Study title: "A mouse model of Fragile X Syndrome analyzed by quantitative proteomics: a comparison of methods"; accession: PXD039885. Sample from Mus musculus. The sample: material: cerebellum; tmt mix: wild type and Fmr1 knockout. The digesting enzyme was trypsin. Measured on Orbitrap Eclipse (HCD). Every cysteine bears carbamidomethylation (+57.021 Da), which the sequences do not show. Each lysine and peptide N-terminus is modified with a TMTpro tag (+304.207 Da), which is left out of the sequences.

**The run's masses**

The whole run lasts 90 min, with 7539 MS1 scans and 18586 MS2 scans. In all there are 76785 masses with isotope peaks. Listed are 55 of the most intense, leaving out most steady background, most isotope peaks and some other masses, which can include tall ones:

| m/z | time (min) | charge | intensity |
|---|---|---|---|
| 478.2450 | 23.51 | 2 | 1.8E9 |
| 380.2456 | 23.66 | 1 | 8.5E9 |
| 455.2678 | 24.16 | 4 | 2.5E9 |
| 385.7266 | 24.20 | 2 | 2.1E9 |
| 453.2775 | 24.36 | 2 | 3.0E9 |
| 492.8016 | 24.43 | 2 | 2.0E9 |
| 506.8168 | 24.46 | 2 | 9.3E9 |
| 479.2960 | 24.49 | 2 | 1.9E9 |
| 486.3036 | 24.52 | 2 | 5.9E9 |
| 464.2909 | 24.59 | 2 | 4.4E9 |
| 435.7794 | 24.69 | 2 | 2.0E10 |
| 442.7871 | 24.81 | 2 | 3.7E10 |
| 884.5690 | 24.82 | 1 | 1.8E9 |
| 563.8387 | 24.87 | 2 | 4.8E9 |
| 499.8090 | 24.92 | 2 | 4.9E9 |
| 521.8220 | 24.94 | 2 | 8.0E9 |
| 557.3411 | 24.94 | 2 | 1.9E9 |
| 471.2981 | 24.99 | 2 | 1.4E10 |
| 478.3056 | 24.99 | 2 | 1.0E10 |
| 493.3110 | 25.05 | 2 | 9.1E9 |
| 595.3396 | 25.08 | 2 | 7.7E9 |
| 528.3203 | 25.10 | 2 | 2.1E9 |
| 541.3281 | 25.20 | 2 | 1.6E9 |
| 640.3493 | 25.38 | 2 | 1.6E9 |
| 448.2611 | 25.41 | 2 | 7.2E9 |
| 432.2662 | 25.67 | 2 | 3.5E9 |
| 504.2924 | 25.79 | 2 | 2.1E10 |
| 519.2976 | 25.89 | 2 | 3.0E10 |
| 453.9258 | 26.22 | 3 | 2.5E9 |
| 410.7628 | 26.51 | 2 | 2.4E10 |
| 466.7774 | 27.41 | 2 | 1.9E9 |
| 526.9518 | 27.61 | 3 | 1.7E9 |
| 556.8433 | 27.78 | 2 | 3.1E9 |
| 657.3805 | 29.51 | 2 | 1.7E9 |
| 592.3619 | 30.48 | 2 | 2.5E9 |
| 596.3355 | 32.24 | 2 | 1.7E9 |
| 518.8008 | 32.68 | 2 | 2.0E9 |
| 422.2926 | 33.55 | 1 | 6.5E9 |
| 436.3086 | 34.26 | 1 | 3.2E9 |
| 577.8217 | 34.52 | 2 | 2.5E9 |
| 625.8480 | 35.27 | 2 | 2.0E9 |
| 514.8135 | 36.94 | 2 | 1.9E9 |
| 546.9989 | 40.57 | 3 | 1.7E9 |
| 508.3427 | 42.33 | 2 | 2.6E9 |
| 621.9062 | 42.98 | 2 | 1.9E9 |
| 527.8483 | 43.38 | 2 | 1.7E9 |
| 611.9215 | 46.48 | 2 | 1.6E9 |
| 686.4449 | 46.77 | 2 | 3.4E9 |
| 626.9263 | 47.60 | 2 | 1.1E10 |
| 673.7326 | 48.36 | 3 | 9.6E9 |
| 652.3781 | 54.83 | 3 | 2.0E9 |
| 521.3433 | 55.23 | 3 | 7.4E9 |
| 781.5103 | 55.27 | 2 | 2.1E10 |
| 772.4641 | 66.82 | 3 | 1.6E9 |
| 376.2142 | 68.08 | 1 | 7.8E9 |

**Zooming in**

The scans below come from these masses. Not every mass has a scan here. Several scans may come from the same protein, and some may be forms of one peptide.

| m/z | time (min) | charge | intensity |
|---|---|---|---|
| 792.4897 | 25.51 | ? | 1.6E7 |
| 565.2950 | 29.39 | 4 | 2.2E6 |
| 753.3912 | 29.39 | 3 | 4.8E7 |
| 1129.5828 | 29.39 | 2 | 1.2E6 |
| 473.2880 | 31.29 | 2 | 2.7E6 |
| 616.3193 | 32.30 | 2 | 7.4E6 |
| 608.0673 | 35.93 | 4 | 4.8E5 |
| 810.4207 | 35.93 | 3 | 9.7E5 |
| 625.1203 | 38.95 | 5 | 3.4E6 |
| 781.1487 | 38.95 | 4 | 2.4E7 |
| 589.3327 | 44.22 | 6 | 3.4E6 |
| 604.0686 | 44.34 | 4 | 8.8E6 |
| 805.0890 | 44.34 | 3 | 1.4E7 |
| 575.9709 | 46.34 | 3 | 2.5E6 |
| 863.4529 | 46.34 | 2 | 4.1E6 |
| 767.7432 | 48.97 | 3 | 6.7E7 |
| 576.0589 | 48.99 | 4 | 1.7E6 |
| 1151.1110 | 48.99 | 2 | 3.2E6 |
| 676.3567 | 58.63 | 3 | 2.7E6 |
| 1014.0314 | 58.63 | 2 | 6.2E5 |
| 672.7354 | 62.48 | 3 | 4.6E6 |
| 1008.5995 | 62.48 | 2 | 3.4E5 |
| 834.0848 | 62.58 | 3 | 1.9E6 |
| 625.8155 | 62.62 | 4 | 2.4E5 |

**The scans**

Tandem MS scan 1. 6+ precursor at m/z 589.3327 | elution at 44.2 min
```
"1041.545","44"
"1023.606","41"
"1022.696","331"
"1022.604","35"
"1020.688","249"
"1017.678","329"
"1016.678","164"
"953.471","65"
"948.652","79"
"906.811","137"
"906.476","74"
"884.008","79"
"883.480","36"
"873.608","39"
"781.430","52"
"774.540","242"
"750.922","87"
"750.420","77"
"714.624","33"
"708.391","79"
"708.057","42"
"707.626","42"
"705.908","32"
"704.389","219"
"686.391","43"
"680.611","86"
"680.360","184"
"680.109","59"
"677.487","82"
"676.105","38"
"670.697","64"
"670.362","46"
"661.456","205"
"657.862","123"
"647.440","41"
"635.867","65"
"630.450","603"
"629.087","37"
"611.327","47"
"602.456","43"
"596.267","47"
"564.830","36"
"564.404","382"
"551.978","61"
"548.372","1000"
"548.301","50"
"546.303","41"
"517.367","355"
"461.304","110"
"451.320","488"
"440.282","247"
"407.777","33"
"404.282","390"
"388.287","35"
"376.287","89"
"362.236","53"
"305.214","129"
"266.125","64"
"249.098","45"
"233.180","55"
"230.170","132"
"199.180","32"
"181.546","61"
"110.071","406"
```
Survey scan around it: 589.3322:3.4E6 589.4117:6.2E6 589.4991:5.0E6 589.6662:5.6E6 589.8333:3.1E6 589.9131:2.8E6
ID: none found

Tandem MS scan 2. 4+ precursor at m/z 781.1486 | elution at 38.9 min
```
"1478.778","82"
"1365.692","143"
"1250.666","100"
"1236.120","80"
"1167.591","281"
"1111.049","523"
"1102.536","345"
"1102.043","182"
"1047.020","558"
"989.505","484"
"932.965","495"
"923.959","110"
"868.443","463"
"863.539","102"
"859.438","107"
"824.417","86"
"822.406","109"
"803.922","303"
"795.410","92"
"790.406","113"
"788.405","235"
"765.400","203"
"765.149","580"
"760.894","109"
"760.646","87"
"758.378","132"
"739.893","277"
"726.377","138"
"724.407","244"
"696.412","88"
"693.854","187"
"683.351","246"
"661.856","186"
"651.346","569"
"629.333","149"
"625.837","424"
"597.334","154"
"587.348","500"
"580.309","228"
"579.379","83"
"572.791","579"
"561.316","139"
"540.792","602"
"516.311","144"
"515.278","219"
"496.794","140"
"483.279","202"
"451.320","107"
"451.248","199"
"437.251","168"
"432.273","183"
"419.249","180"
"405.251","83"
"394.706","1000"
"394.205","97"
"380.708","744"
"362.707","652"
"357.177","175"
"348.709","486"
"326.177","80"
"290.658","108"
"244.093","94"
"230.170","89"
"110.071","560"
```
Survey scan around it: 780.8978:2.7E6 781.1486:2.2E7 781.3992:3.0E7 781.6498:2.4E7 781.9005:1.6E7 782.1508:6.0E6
ID: M[+15.9949]QAHIQDLEEQLDEEEGARQK (confidence 0.99)
From: Myosin-10 (Myh10, Q61879)
Peak labels: 110.071 = immonium H, 244.093 = QD internal, 357.177 = IQD internal, 394.706 = b4++, 432.273 = y5++, 451.248 = b5++, 451.320 = y1, 496.794 = y6++, 515.278 = b6++, 516.311 = b2-CH4SO, 561.316 = y7++, 572.791 = b7++, 579.379 = y2, 580.309 = b2, 587.348 = b3-CH4SO, 625.837 = y8++, 629.333 = b8++, 651.346 = b3, 683.351 = y9++, 693.854 = b9++, 724.407 = b4-CH4SO, 739.893 = y10++, 758.378 = b10++, 765.149 = prec-CH4SO++++, 765.400 = prec-CH4SO++++ isotope, 788.405 = b4, 795.410 = y11-NH3++, 803.922 = y11++, 822.406 = b11++, 824.417 = y18+++, 859.438 = y12-H2O++, 863.539 = y5, 868.443 = y12++, 923.959 = y13-H2O++, 932.965 = y13++, 989.505 = y14++, 1047.020 = y15++, 1102.043 = y16-H2O++, 1102.536 = y16-NH3++, 1111.049 = y16++, 1167.591 = y17++, 1236.120 = y18++, 1250.666 = y8, 1365.692 = y9, 1478.778 = y10

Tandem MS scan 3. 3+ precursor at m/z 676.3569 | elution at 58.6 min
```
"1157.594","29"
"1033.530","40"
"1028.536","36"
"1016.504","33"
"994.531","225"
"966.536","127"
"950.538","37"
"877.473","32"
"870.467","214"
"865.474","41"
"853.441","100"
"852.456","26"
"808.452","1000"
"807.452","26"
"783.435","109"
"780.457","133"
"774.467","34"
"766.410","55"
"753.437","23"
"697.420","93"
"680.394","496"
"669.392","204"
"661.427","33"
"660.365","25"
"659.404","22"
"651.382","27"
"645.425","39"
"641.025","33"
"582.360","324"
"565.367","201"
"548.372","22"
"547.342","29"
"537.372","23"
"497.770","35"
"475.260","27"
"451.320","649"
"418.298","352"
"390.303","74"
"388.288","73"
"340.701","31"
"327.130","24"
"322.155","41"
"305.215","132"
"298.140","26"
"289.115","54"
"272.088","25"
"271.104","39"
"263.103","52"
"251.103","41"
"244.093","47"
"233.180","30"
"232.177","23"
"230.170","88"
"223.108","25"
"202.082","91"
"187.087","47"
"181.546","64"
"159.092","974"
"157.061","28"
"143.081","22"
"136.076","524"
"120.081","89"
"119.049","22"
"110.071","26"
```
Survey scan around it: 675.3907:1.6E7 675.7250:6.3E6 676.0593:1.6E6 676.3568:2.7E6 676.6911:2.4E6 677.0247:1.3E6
ID: LFDQWYSNSMK (confidence 0.99)
From: Isoform 2 of Calcium-dependent secretion activator 2 (Cadps2, Q8BYR5-2) (or a close relative)
Peak labels: 120.081 = immonium F, 136.076 = immonium Y, 159.092 = immonium W, 202.082 = SN internal, 223.108 = YS-CO internal, 244.093 = DQ internal, 251.103 = YS internal, 263.103 = FD internal, 271.104 = SNS-H2O internal, 289.115 = SNS internal, 305.215 = cleaved tag, 390.303 = a1, 418.298 = b1, 451.320 = y1, 537.372 = a2, 565.367 = b2, 582.360 = y2, 651.382 = y3-H2O, 669.392 = y3, 680.394 = b3, 766.410 = y4-NH3, 780.457 = a4, 783.435 = y4, 808.452 = b4, 852.456 = y5-H2O, 853.441 = y5-NH3, 870.467 = y5, 966.536 = a5, 994.531 = b5, 1016.504 = y6-NH3, 1033.530 = y6, 1157.594 = b6

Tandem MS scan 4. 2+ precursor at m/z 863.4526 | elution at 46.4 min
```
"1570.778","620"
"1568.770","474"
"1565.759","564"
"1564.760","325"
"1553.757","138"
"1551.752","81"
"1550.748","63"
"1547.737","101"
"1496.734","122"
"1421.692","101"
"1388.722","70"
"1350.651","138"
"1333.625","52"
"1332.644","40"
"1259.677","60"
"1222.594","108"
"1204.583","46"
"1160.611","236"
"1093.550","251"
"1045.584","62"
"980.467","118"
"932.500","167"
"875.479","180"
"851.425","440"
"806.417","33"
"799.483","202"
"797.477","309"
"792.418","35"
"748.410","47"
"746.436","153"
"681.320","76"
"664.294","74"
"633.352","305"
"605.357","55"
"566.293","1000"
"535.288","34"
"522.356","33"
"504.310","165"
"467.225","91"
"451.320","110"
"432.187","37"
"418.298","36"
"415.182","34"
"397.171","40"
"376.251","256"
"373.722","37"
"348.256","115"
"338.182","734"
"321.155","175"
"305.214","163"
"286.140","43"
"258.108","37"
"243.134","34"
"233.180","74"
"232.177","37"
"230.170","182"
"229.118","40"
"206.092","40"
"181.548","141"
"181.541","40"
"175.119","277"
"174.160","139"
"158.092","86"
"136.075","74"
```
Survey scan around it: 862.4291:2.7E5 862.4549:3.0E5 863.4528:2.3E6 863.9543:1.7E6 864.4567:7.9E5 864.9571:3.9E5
ID: AQELEGLDVEYR (confidence 0.99)
From: CAP-Gly domain-containing linker protein 2 (Clip2, Q9Z0H8)
Peak labels: 136.075 = immonium Y, 158.092 = y1-NH3, 175.119 = y1, 229.118 = LD internal, 243.134 = EL internal, 258.108 = QE internal, 286.140 = GLD internal, 305.214 = cleaved tag, 321.155 = y2-NH3, 338.182 = y2, 348.256 = a1, 376.251 = b1, 415.182 = EGLD internal, 467.225 = y3, 504.310 = b2, 566.293 = y4, 605.357 = a3, 633.352 = b3, 664.294 = y5-NH3, 681.320 = y5, 746.436 = b4, 851.425 = y7, 875.479 = b5, 932.500 = b6, 980.467 = y8, 1045.584 = b7, 1093.550 = y9, 1160.611 = b8, 1204.583 = y10-H2O, 1222.594 = y10, 1259.677 = b9, 1332.644 = y11-H2O, 1333.625 = y11-NH3, 1350.651 = y11, 1388.722 = b10

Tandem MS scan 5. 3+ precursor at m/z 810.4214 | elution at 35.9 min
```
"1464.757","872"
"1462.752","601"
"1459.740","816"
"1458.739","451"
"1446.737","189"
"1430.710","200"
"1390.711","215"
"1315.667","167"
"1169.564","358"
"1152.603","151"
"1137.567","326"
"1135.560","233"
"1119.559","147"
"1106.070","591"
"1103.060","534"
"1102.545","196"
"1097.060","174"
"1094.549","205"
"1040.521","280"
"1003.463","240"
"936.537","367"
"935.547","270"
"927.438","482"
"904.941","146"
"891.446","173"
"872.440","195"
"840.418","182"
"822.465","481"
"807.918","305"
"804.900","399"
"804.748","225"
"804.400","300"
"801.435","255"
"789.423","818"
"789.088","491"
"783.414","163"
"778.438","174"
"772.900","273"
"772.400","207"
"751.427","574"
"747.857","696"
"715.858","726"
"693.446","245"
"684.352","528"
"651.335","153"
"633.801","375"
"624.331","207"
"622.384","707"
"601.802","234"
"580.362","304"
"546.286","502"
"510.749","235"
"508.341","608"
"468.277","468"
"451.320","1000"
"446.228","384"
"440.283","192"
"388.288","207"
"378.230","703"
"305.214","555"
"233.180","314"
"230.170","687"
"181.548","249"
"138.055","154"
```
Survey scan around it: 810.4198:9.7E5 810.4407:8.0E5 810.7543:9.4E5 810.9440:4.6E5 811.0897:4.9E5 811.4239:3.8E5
ID: EERGDEVM[+15.9949]VELAENGK (confidence 0.99)
From: Myosin-10 (Myh10, Q61879)
Peak labels: 305.214 = cleaved tag, 446.228 = b5++, 451.320 = y1, 468.277 = y6++, 508.341 = y2, 510.749 = b6++, 622.384 = y3, 633.801 = b8++, 747.857 = b10++, 751.427 = y4, 789.088 = prec-CH4SO+++, 789.423 = prec-CH4SO+++ isotope, 804.400 = b11++, 804.748 = prec-NH3+++, 804.900 = b11++ isotope, 822.465 = y5, 891.446 = b5, 935.547 = y6, 1003.463 = b6-NH3, 1119.559 = b7, 1430.710 = b10-CH4SO

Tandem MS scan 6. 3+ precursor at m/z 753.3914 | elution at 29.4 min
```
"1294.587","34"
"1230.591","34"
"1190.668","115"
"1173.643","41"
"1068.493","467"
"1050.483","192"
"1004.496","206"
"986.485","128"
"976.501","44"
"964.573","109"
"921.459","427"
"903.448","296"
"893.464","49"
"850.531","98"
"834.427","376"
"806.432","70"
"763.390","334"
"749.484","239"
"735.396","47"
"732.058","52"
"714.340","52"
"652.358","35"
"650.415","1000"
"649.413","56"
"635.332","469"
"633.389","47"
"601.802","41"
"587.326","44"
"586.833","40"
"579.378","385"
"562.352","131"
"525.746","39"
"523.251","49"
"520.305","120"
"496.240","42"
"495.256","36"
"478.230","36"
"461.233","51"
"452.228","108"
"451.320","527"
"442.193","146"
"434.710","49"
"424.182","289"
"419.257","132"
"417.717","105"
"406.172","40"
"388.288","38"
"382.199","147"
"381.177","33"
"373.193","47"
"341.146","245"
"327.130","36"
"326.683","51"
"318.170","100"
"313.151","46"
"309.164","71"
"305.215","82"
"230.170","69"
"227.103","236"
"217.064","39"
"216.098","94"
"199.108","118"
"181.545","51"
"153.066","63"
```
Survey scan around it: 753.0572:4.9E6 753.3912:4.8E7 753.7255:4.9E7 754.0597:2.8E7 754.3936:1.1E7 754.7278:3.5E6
ID: NTDQASM[+15.9949]PENTVAQK (confidence 0.99)
From: Myosin-10 (Myh10, Q61879)
Peak labels: 199.108 = PE-CO internal, 216.098 = NT internal, 227.103 = PE internal, 305.215 = cleaved tag, 341.146 = PEN internal, 419.257 = b1, 442.193 = PENT internal, 451.320 = y1, 520.305 = b2, 562.352 = y2-NH3, 579.378 = y2, 586.833 = y8-H2O++, 587.326 = y8-NH3++, 633.389 = y3-NH3, 635.332 = b3, 650.415 = y3, 732.058 = prec-CH4SO+++, 735.396 = a4, 749.484 = y4, 763.390 = b4, 806.432 = a5, 834.427 = b5, 850.531 = y5, 893.464 = a6, 903.448 = b6-H2O, 921.459 = b6, 964.573 = y6, 1004.496 = b7-CH4SO, 1050.483 = b7-H2O, 1068.493 = b7, 1173.643 = y8-NH3, 1190.668 = y8, 1230.591 = b9-CH4SO, 1294.587 = b9

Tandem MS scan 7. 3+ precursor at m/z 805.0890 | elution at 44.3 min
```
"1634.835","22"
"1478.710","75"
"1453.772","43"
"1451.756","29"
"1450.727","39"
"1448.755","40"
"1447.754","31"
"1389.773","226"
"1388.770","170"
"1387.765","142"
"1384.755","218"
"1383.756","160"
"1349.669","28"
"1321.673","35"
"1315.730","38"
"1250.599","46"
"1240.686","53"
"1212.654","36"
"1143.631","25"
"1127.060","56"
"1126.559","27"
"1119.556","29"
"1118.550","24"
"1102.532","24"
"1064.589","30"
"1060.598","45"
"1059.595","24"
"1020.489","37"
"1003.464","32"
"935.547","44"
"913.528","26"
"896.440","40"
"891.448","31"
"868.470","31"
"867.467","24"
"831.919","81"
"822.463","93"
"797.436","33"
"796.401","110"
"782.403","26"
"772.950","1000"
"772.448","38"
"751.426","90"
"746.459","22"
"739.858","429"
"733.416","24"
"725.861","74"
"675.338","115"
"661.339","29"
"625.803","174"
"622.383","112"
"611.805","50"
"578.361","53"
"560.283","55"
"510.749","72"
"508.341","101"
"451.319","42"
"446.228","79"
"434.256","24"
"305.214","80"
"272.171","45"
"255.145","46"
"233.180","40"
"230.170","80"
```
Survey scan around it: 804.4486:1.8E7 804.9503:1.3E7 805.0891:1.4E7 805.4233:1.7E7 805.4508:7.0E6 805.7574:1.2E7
Compared with scan 5, the neutral mass is about 16.00 Da lighter. The peaks in common include that scan's b6++, b7, y1, y2, y3, y4, y5 and y6. Shifted by that mass, divided by the ion's charge: that scan's b8++ to 625.803, b10++ to 739.858, b11++ to 796.401.
ID: EERGDEVMVELAENGK (confidence 0.99)
From: Myosin-10 (Myh10, Q61879)
Peak labels: 305.214 = cleaved tag, 434.256 = b1, 446.228 = b5++, 451.319 = y1, 508.341 = y2, 510.749 = b6++, 560.283 = b7++, 622.383 = y3, 625.803 = b8++, 675.338 = b9++, 733.416 = y4-H2O, 739.858 = b10++, 751.426 = y4, 796.401 = b11++, 822.463 = y5, 831.919 = b12++, 891.448 = b5, 896.440 = b13++, 935.547 = y6, 1003.464 = b6-NH3, 1020.489 = b6, 1064.589 = y7, 1102.532 = b7-NH3, 1119.556 = b7, 1250.599 = b8, 1321.673 = a9, 1349.669 = b9, 1478.710 = b10

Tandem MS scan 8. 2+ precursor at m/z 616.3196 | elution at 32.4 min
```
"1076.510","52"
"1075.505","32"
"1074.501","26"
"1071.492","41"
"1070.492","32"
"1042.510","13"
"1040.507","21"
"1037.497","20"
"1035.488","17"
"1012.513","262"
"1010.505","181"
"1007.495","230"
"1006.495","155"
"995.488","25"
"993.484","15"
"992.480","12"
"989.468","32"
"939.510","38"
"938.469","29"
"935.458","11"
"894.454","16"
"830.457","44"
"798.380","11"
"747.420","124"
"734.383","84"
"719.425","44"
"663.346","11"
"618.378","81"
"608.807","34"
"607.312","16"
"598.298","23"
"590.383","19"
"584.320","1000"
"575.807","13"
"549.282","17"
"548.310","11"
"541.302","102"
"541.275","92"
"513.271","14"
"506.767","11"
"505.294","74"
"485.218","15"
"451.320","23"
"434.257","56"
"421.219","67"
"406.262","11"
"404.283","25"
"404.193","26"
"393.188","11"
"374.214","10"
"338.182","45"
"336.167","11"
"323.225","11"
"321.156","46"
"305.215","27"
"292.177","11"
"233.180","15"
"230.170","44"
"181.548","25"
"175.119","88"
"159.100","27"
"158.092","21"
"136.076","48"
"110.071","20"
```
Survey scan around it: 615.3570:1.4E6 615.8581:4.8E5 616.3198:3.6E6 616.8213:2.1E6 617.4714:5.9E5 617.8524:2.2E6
ID: EALEM[+15.9949]YR (confidence 0.99)
From: Diacylglycerol kinase zeta (Dgkz, Q80UP3)
Peak labels: 136.076 = immonium Y, 158.092 = y1-NH3, 175.119 = y1, 305.215 = cleaved tag, 321.156 = y2-NH3, 338.182 = y2, 406.262 = a1, 421.219 = y3-CH4SO, 434.257 = b1, 485.218 = y3, 505.294 = b2, 584.320 = prec-CH4SO++, 590.383 = a3, 607.312 = prec-H2O++, 618.378 = b3, 663.346 = y5-CH4SO, 719.425 = a4, 734.383 = y6-CH4SO, 747.420 = b4, 798.380 = y6, 830.457 = b5-CH4SO, 894.454 = b5

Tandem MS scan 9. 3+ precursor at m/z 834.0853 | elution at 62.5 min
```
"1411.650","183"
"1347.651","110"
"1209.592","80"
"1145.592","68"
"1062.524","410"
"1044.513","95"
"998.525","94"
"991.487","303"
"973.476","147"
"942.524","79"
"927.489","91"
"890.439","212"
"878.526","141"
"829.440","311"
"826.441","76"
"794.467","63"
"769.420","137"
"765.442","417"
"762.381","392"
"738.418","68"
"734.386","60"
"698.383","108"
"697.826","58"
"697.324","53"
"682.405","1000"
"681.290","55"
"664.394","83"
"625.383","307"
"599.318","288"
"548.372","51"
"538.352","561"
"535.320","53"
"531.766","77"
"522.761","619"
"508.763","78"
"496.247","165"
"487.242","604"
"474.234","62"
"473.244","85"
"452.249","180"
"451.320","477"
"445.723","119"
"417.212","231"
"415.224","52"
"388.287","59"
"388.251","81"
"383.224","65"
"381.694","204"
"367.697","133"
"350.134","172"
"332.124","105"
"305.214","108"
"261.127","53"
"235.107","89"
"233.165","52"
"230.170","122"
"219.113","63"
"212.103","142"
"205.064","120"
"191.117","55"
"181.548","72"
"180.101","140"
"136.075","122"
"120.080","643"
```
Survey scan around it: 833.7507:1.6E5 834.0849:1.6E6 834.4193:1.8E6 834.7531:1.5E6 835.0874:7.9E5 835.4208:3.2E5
ID: M[+15.9949]FYAGTAFSDFLM[+15.9949]GSSK (confidence 0.99)
From: Diacylglycerol kinase zeta (Dgkz, Q80UP3)
Peak labels: 120.080 = immonium F, 136.075 = immonium Y, 191.117 = AF-CO internal, 205.064 = M[+15.9949]G internal, 219.113 = AF internal, 235.107 = YA internal, 261.127 = LM[+15.9949] internal, 305.214 = cleaved tag, 332.124 = FSD-H2O internal, 350.134 = FSD internal, 383.224 = y5-CH4SO++, 415.224 = y5++, 451.320 = y1, 452.249 = b1, 535.320 = b2-CH4SO, 538.352 = y2, 599.318 = b2, 625.383 = y3, 664.394 = y4-H2O, 682.405 = y4, 698.383 = b3-CH4SO, 734.386 = a3, 762.381 = b3, 765.442 = y5-CH4SO, 769.420 = b4-CH4SO, 826.441 = b5-CH4SO, 829.440 = y5, 878.526 = y6-CH4SO, 890.439 = b5, 927.489 = b6-CH4SO, 942.524 = y6, 973.476 = b6-H2O, 991.487 = b6, 998.525 = b7-CH4SO, 1044.513 = b7-H2O, 1062.524 = b7, 1145.592 = b8-CH4SO, 1209.592 = b8, 1347.651 = b10-CH4SO, 1411.650 = b10

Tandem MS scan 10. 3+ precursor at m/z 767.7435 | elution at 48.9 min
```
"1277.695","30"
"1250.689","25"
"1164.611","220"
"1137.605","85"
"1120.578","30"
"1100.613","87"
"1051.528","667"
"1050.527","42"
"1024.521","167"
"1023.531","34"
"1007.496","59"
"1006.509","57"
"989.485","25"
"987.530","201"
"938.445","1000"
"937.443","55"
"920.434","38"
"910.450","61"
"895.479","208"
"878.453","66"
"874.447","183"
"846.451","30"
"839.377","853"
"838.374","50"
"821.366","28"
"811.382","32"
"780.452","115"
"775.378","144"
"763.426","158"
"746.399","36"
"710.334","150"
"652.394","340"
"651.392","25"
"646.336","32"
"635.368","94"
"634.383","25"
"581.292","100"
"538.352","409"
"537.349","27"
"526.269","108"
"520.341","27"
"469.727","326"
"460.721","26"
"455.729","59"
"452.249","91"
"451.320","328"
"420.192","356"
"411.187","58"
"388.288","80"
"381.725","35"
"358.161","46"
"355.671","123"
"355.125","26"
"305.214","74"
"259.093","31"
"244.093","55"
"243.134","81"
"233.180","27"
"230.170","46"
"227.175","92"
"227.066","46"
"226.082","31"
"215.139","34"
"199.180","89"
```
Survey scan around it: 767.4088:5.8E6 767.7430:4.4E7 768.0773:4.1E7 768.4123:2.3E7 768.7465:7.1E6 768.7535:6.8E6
ID: M[+15.9949]EEEVLLLEDQNSK (confidence 0.99)
From: Myosin-10 (Myh10, Q61879)
Peak labels: 199.180 = LL-CO internal, 215.139 = LE-CO internal, 227.175 = LL internal, 243.134 = LE internal, 244.093 = DQ internal, 259.093 = EE internal, 305.214 = cleaved tag, 358.161 = EEV internal, 381.725 = y4-H2O++, 451.320 = y1, 452.249 = b1, 520.341 = y2-H2O, 538.352 = y2, 581.292 = b2, 634.383 = y3-H2O, 635.368 = y3-NH3, 646.336 = b3-CH4SO, 652.394 = y3, 710.334 = b3, 763.426 = y4-NH3, 775.378 = b4-CH4SO, 780.452 = y4, 811.382 = a4, 821.366 = b4-H2O, 839.377 = b4, 874.447 = b5-CH4SO, 878.453 = y5-NH3, 895.479 = y5, 910.450 = a5, 920.434 = b5-H2O, 938.445 = b5, 987.530 = b6-CH4SO, 1006.509 = y6-H2O, 1007.496 = y6-NH3, 1023.531 = a6, 1024.521 = y6, 1051.528 = b6, 1100.613 = b7-CH4SO, 1120.578 = y7-NH3, 1137.605 = y7, 1164.611 = b7, 1250.689 = y8, 1277.695 = b8

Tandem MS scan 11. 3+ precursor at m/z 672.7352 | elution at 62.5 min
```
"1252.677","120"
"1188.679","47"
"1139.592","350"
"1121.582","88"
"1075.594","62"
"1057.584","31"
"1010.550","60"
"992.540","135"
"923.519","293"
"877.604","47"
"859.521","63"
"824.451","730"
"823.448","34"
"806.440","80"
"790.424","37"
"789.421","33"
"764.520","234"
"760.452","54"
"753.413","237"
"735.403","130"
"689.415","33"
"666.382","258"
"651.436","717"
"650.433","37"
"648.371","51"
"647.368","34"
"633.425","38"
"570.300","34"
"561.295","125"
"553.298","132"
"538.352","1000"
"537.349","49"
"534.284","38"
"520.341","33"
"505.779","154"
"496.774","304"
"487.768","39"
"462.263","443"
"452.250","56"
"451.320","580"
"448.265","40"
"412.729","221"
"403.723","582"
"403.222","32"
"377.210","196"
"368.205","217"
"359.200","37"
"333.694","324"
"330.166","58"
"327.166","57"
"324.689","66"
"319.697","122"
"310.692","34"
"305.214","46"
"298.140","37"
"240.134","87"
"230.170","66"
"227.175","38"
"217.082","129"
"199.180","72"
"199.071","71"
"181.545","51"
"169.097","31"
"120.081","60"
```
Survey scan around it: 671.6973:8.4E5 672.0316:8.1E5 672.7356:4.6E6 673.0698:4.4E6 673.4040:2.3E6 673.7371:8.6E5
ID: M[+15.9949]TLSAVSELILSK (confidence 0.99)
From: Isoform 2 of Calcium-dependent secretion activator 2 (Cadps2, Q8BYR5-2) (or a close relative)
Peak labels: 199.071 = SE-H2O internal, 199.180 = LI-CO internal, 217.082 = SE internal, 227.175 = LI internal, 305.214 = cleaved tag, 330.166 = SEL internal, 451.320 = y1, 452.250 = b1, 520.341 = y2-H2O, 538.352 = y2, 553.298 = b2, 633.425 = y3-H2O, 648.371 = b3-H2O, 651.436 = y3, 666.382 = b3, 689.415 = b4-CH4SO, 735.403 = b4-H2O, 753.413 = b4, 760.452 = b5-CH4SO, 764.520 = y4, 806.440 = b5-H2O, 824.451 = b5, 859.521 = b6-CH4SO, 877.604 = y5, 923.519 = b6, 992.540 = b7-H2O, 1010.550 = b7, 1075.594 = b8-CH4SO, 1121.582 = b8-H2O, 1139.592 = b8, 1188.679 = b9-CH4SO, 1252.677 = b9

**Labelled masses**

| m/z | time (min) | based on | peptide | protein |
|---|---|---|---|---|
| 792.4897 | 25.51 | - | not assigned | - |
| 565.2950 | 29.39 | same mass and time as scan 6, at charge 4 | NTDQASM[+15.9949]PENTVAQK | Myh10 |
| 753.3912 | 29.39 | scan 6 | NTDQASM[+15.9949]PENTVAQK | Myh10 |
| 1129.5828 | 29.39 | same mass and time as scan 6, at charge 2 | NTDQASM[+15.9949]PENTVAQK | Myh10 |
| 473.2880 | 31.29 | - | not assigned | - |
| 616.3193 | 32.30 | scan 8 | EALEM[+15.9949]YR | Dgkz |
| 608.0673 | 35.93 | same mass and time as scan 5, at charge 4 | EERGDEVM[+15.9949]VELAENGK | Myh10 |
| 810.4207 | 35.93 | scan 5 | EERGDEVM[+15.9949]VELAENGK | Myh10 |
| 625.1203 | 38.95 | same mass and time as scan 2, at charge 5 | M[+15.9949]QAHIQDLEEQLDEEEGARQK | Myh10 |
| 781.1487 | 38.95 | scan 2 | M[+15.9949]QAHIQDLEEQLDEEEGARQK | Myh10 |
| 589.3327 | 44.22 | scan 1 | not assigned | - |
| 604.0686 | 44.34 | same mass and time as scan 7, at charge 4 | EERGDEVMVELAENGK | Myh10 |
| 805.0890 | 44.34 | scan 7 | EERGDEVMVELAENGK | Myh10 |
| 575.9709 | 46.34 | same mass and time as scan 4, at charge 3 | AQELEGLDVEYR | Clip2 |
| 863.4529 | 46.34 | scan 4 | AQELEGLDVEYR | Clip2 |
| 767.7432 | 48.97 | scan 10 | M[+15.9949]EEEVLLLEDQNSK | Myh10 |
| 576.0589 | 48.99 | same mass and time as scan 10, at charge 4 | M[+15.9949]EEEVLLLEDQNSK | Myh10 |
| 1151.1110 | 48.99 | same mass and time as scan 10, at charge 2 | M[+15.9949]EEEVLLLEDQNSK | Myh10 |
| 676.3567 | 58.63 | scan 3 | LFDQWYSNSMK | Cadps2 (or a close relative) |
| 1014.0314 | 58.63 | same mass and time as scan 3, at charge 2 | LFDQWYSNSMK | Cadps2 (or a close relative) |
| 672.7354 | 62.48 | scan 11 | M[+15.9949]TLSAVSELILSK | Cadps2 (or a close relative) |
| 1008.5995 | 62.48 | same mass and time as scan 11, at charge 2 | M[+15.9949]TLSAVSELILSK | Cadps2 (or a close relative) |
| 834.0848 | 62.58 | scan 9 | M[+15.9949]FYAGTAFSDFLM[+15.9949]GSSK | Dgkz |
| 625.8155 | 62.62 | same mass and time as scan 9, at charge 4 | M[+15.9949]FYAGTAFSDFLM[+15.9949]GSSK | Dgkz |

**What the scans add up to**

- Scans 2, 5, 6, 7 and 10: 4 peptides of Myosin-10 (Myh10, Q61879). These scans cover residues 52-67, 366-380, 948-968 and 983-996 of its 1976 residues.
- Scans 3 and 11: 2 peptides of Isoform 2 of Calcium-dependent secretion activator 2 (Cadps2, Q8BYR5-2). These scans cover residues 227-239 and 1210-1220 of its 1304 residues. Each could also come from a close relative.
- Scans 8 and 9: 2 peptides of Diacylglycerol kinase zeta (Dgkz, Q80UP3). These scans cover residues 336-342 and 483-499 of its 929 residues.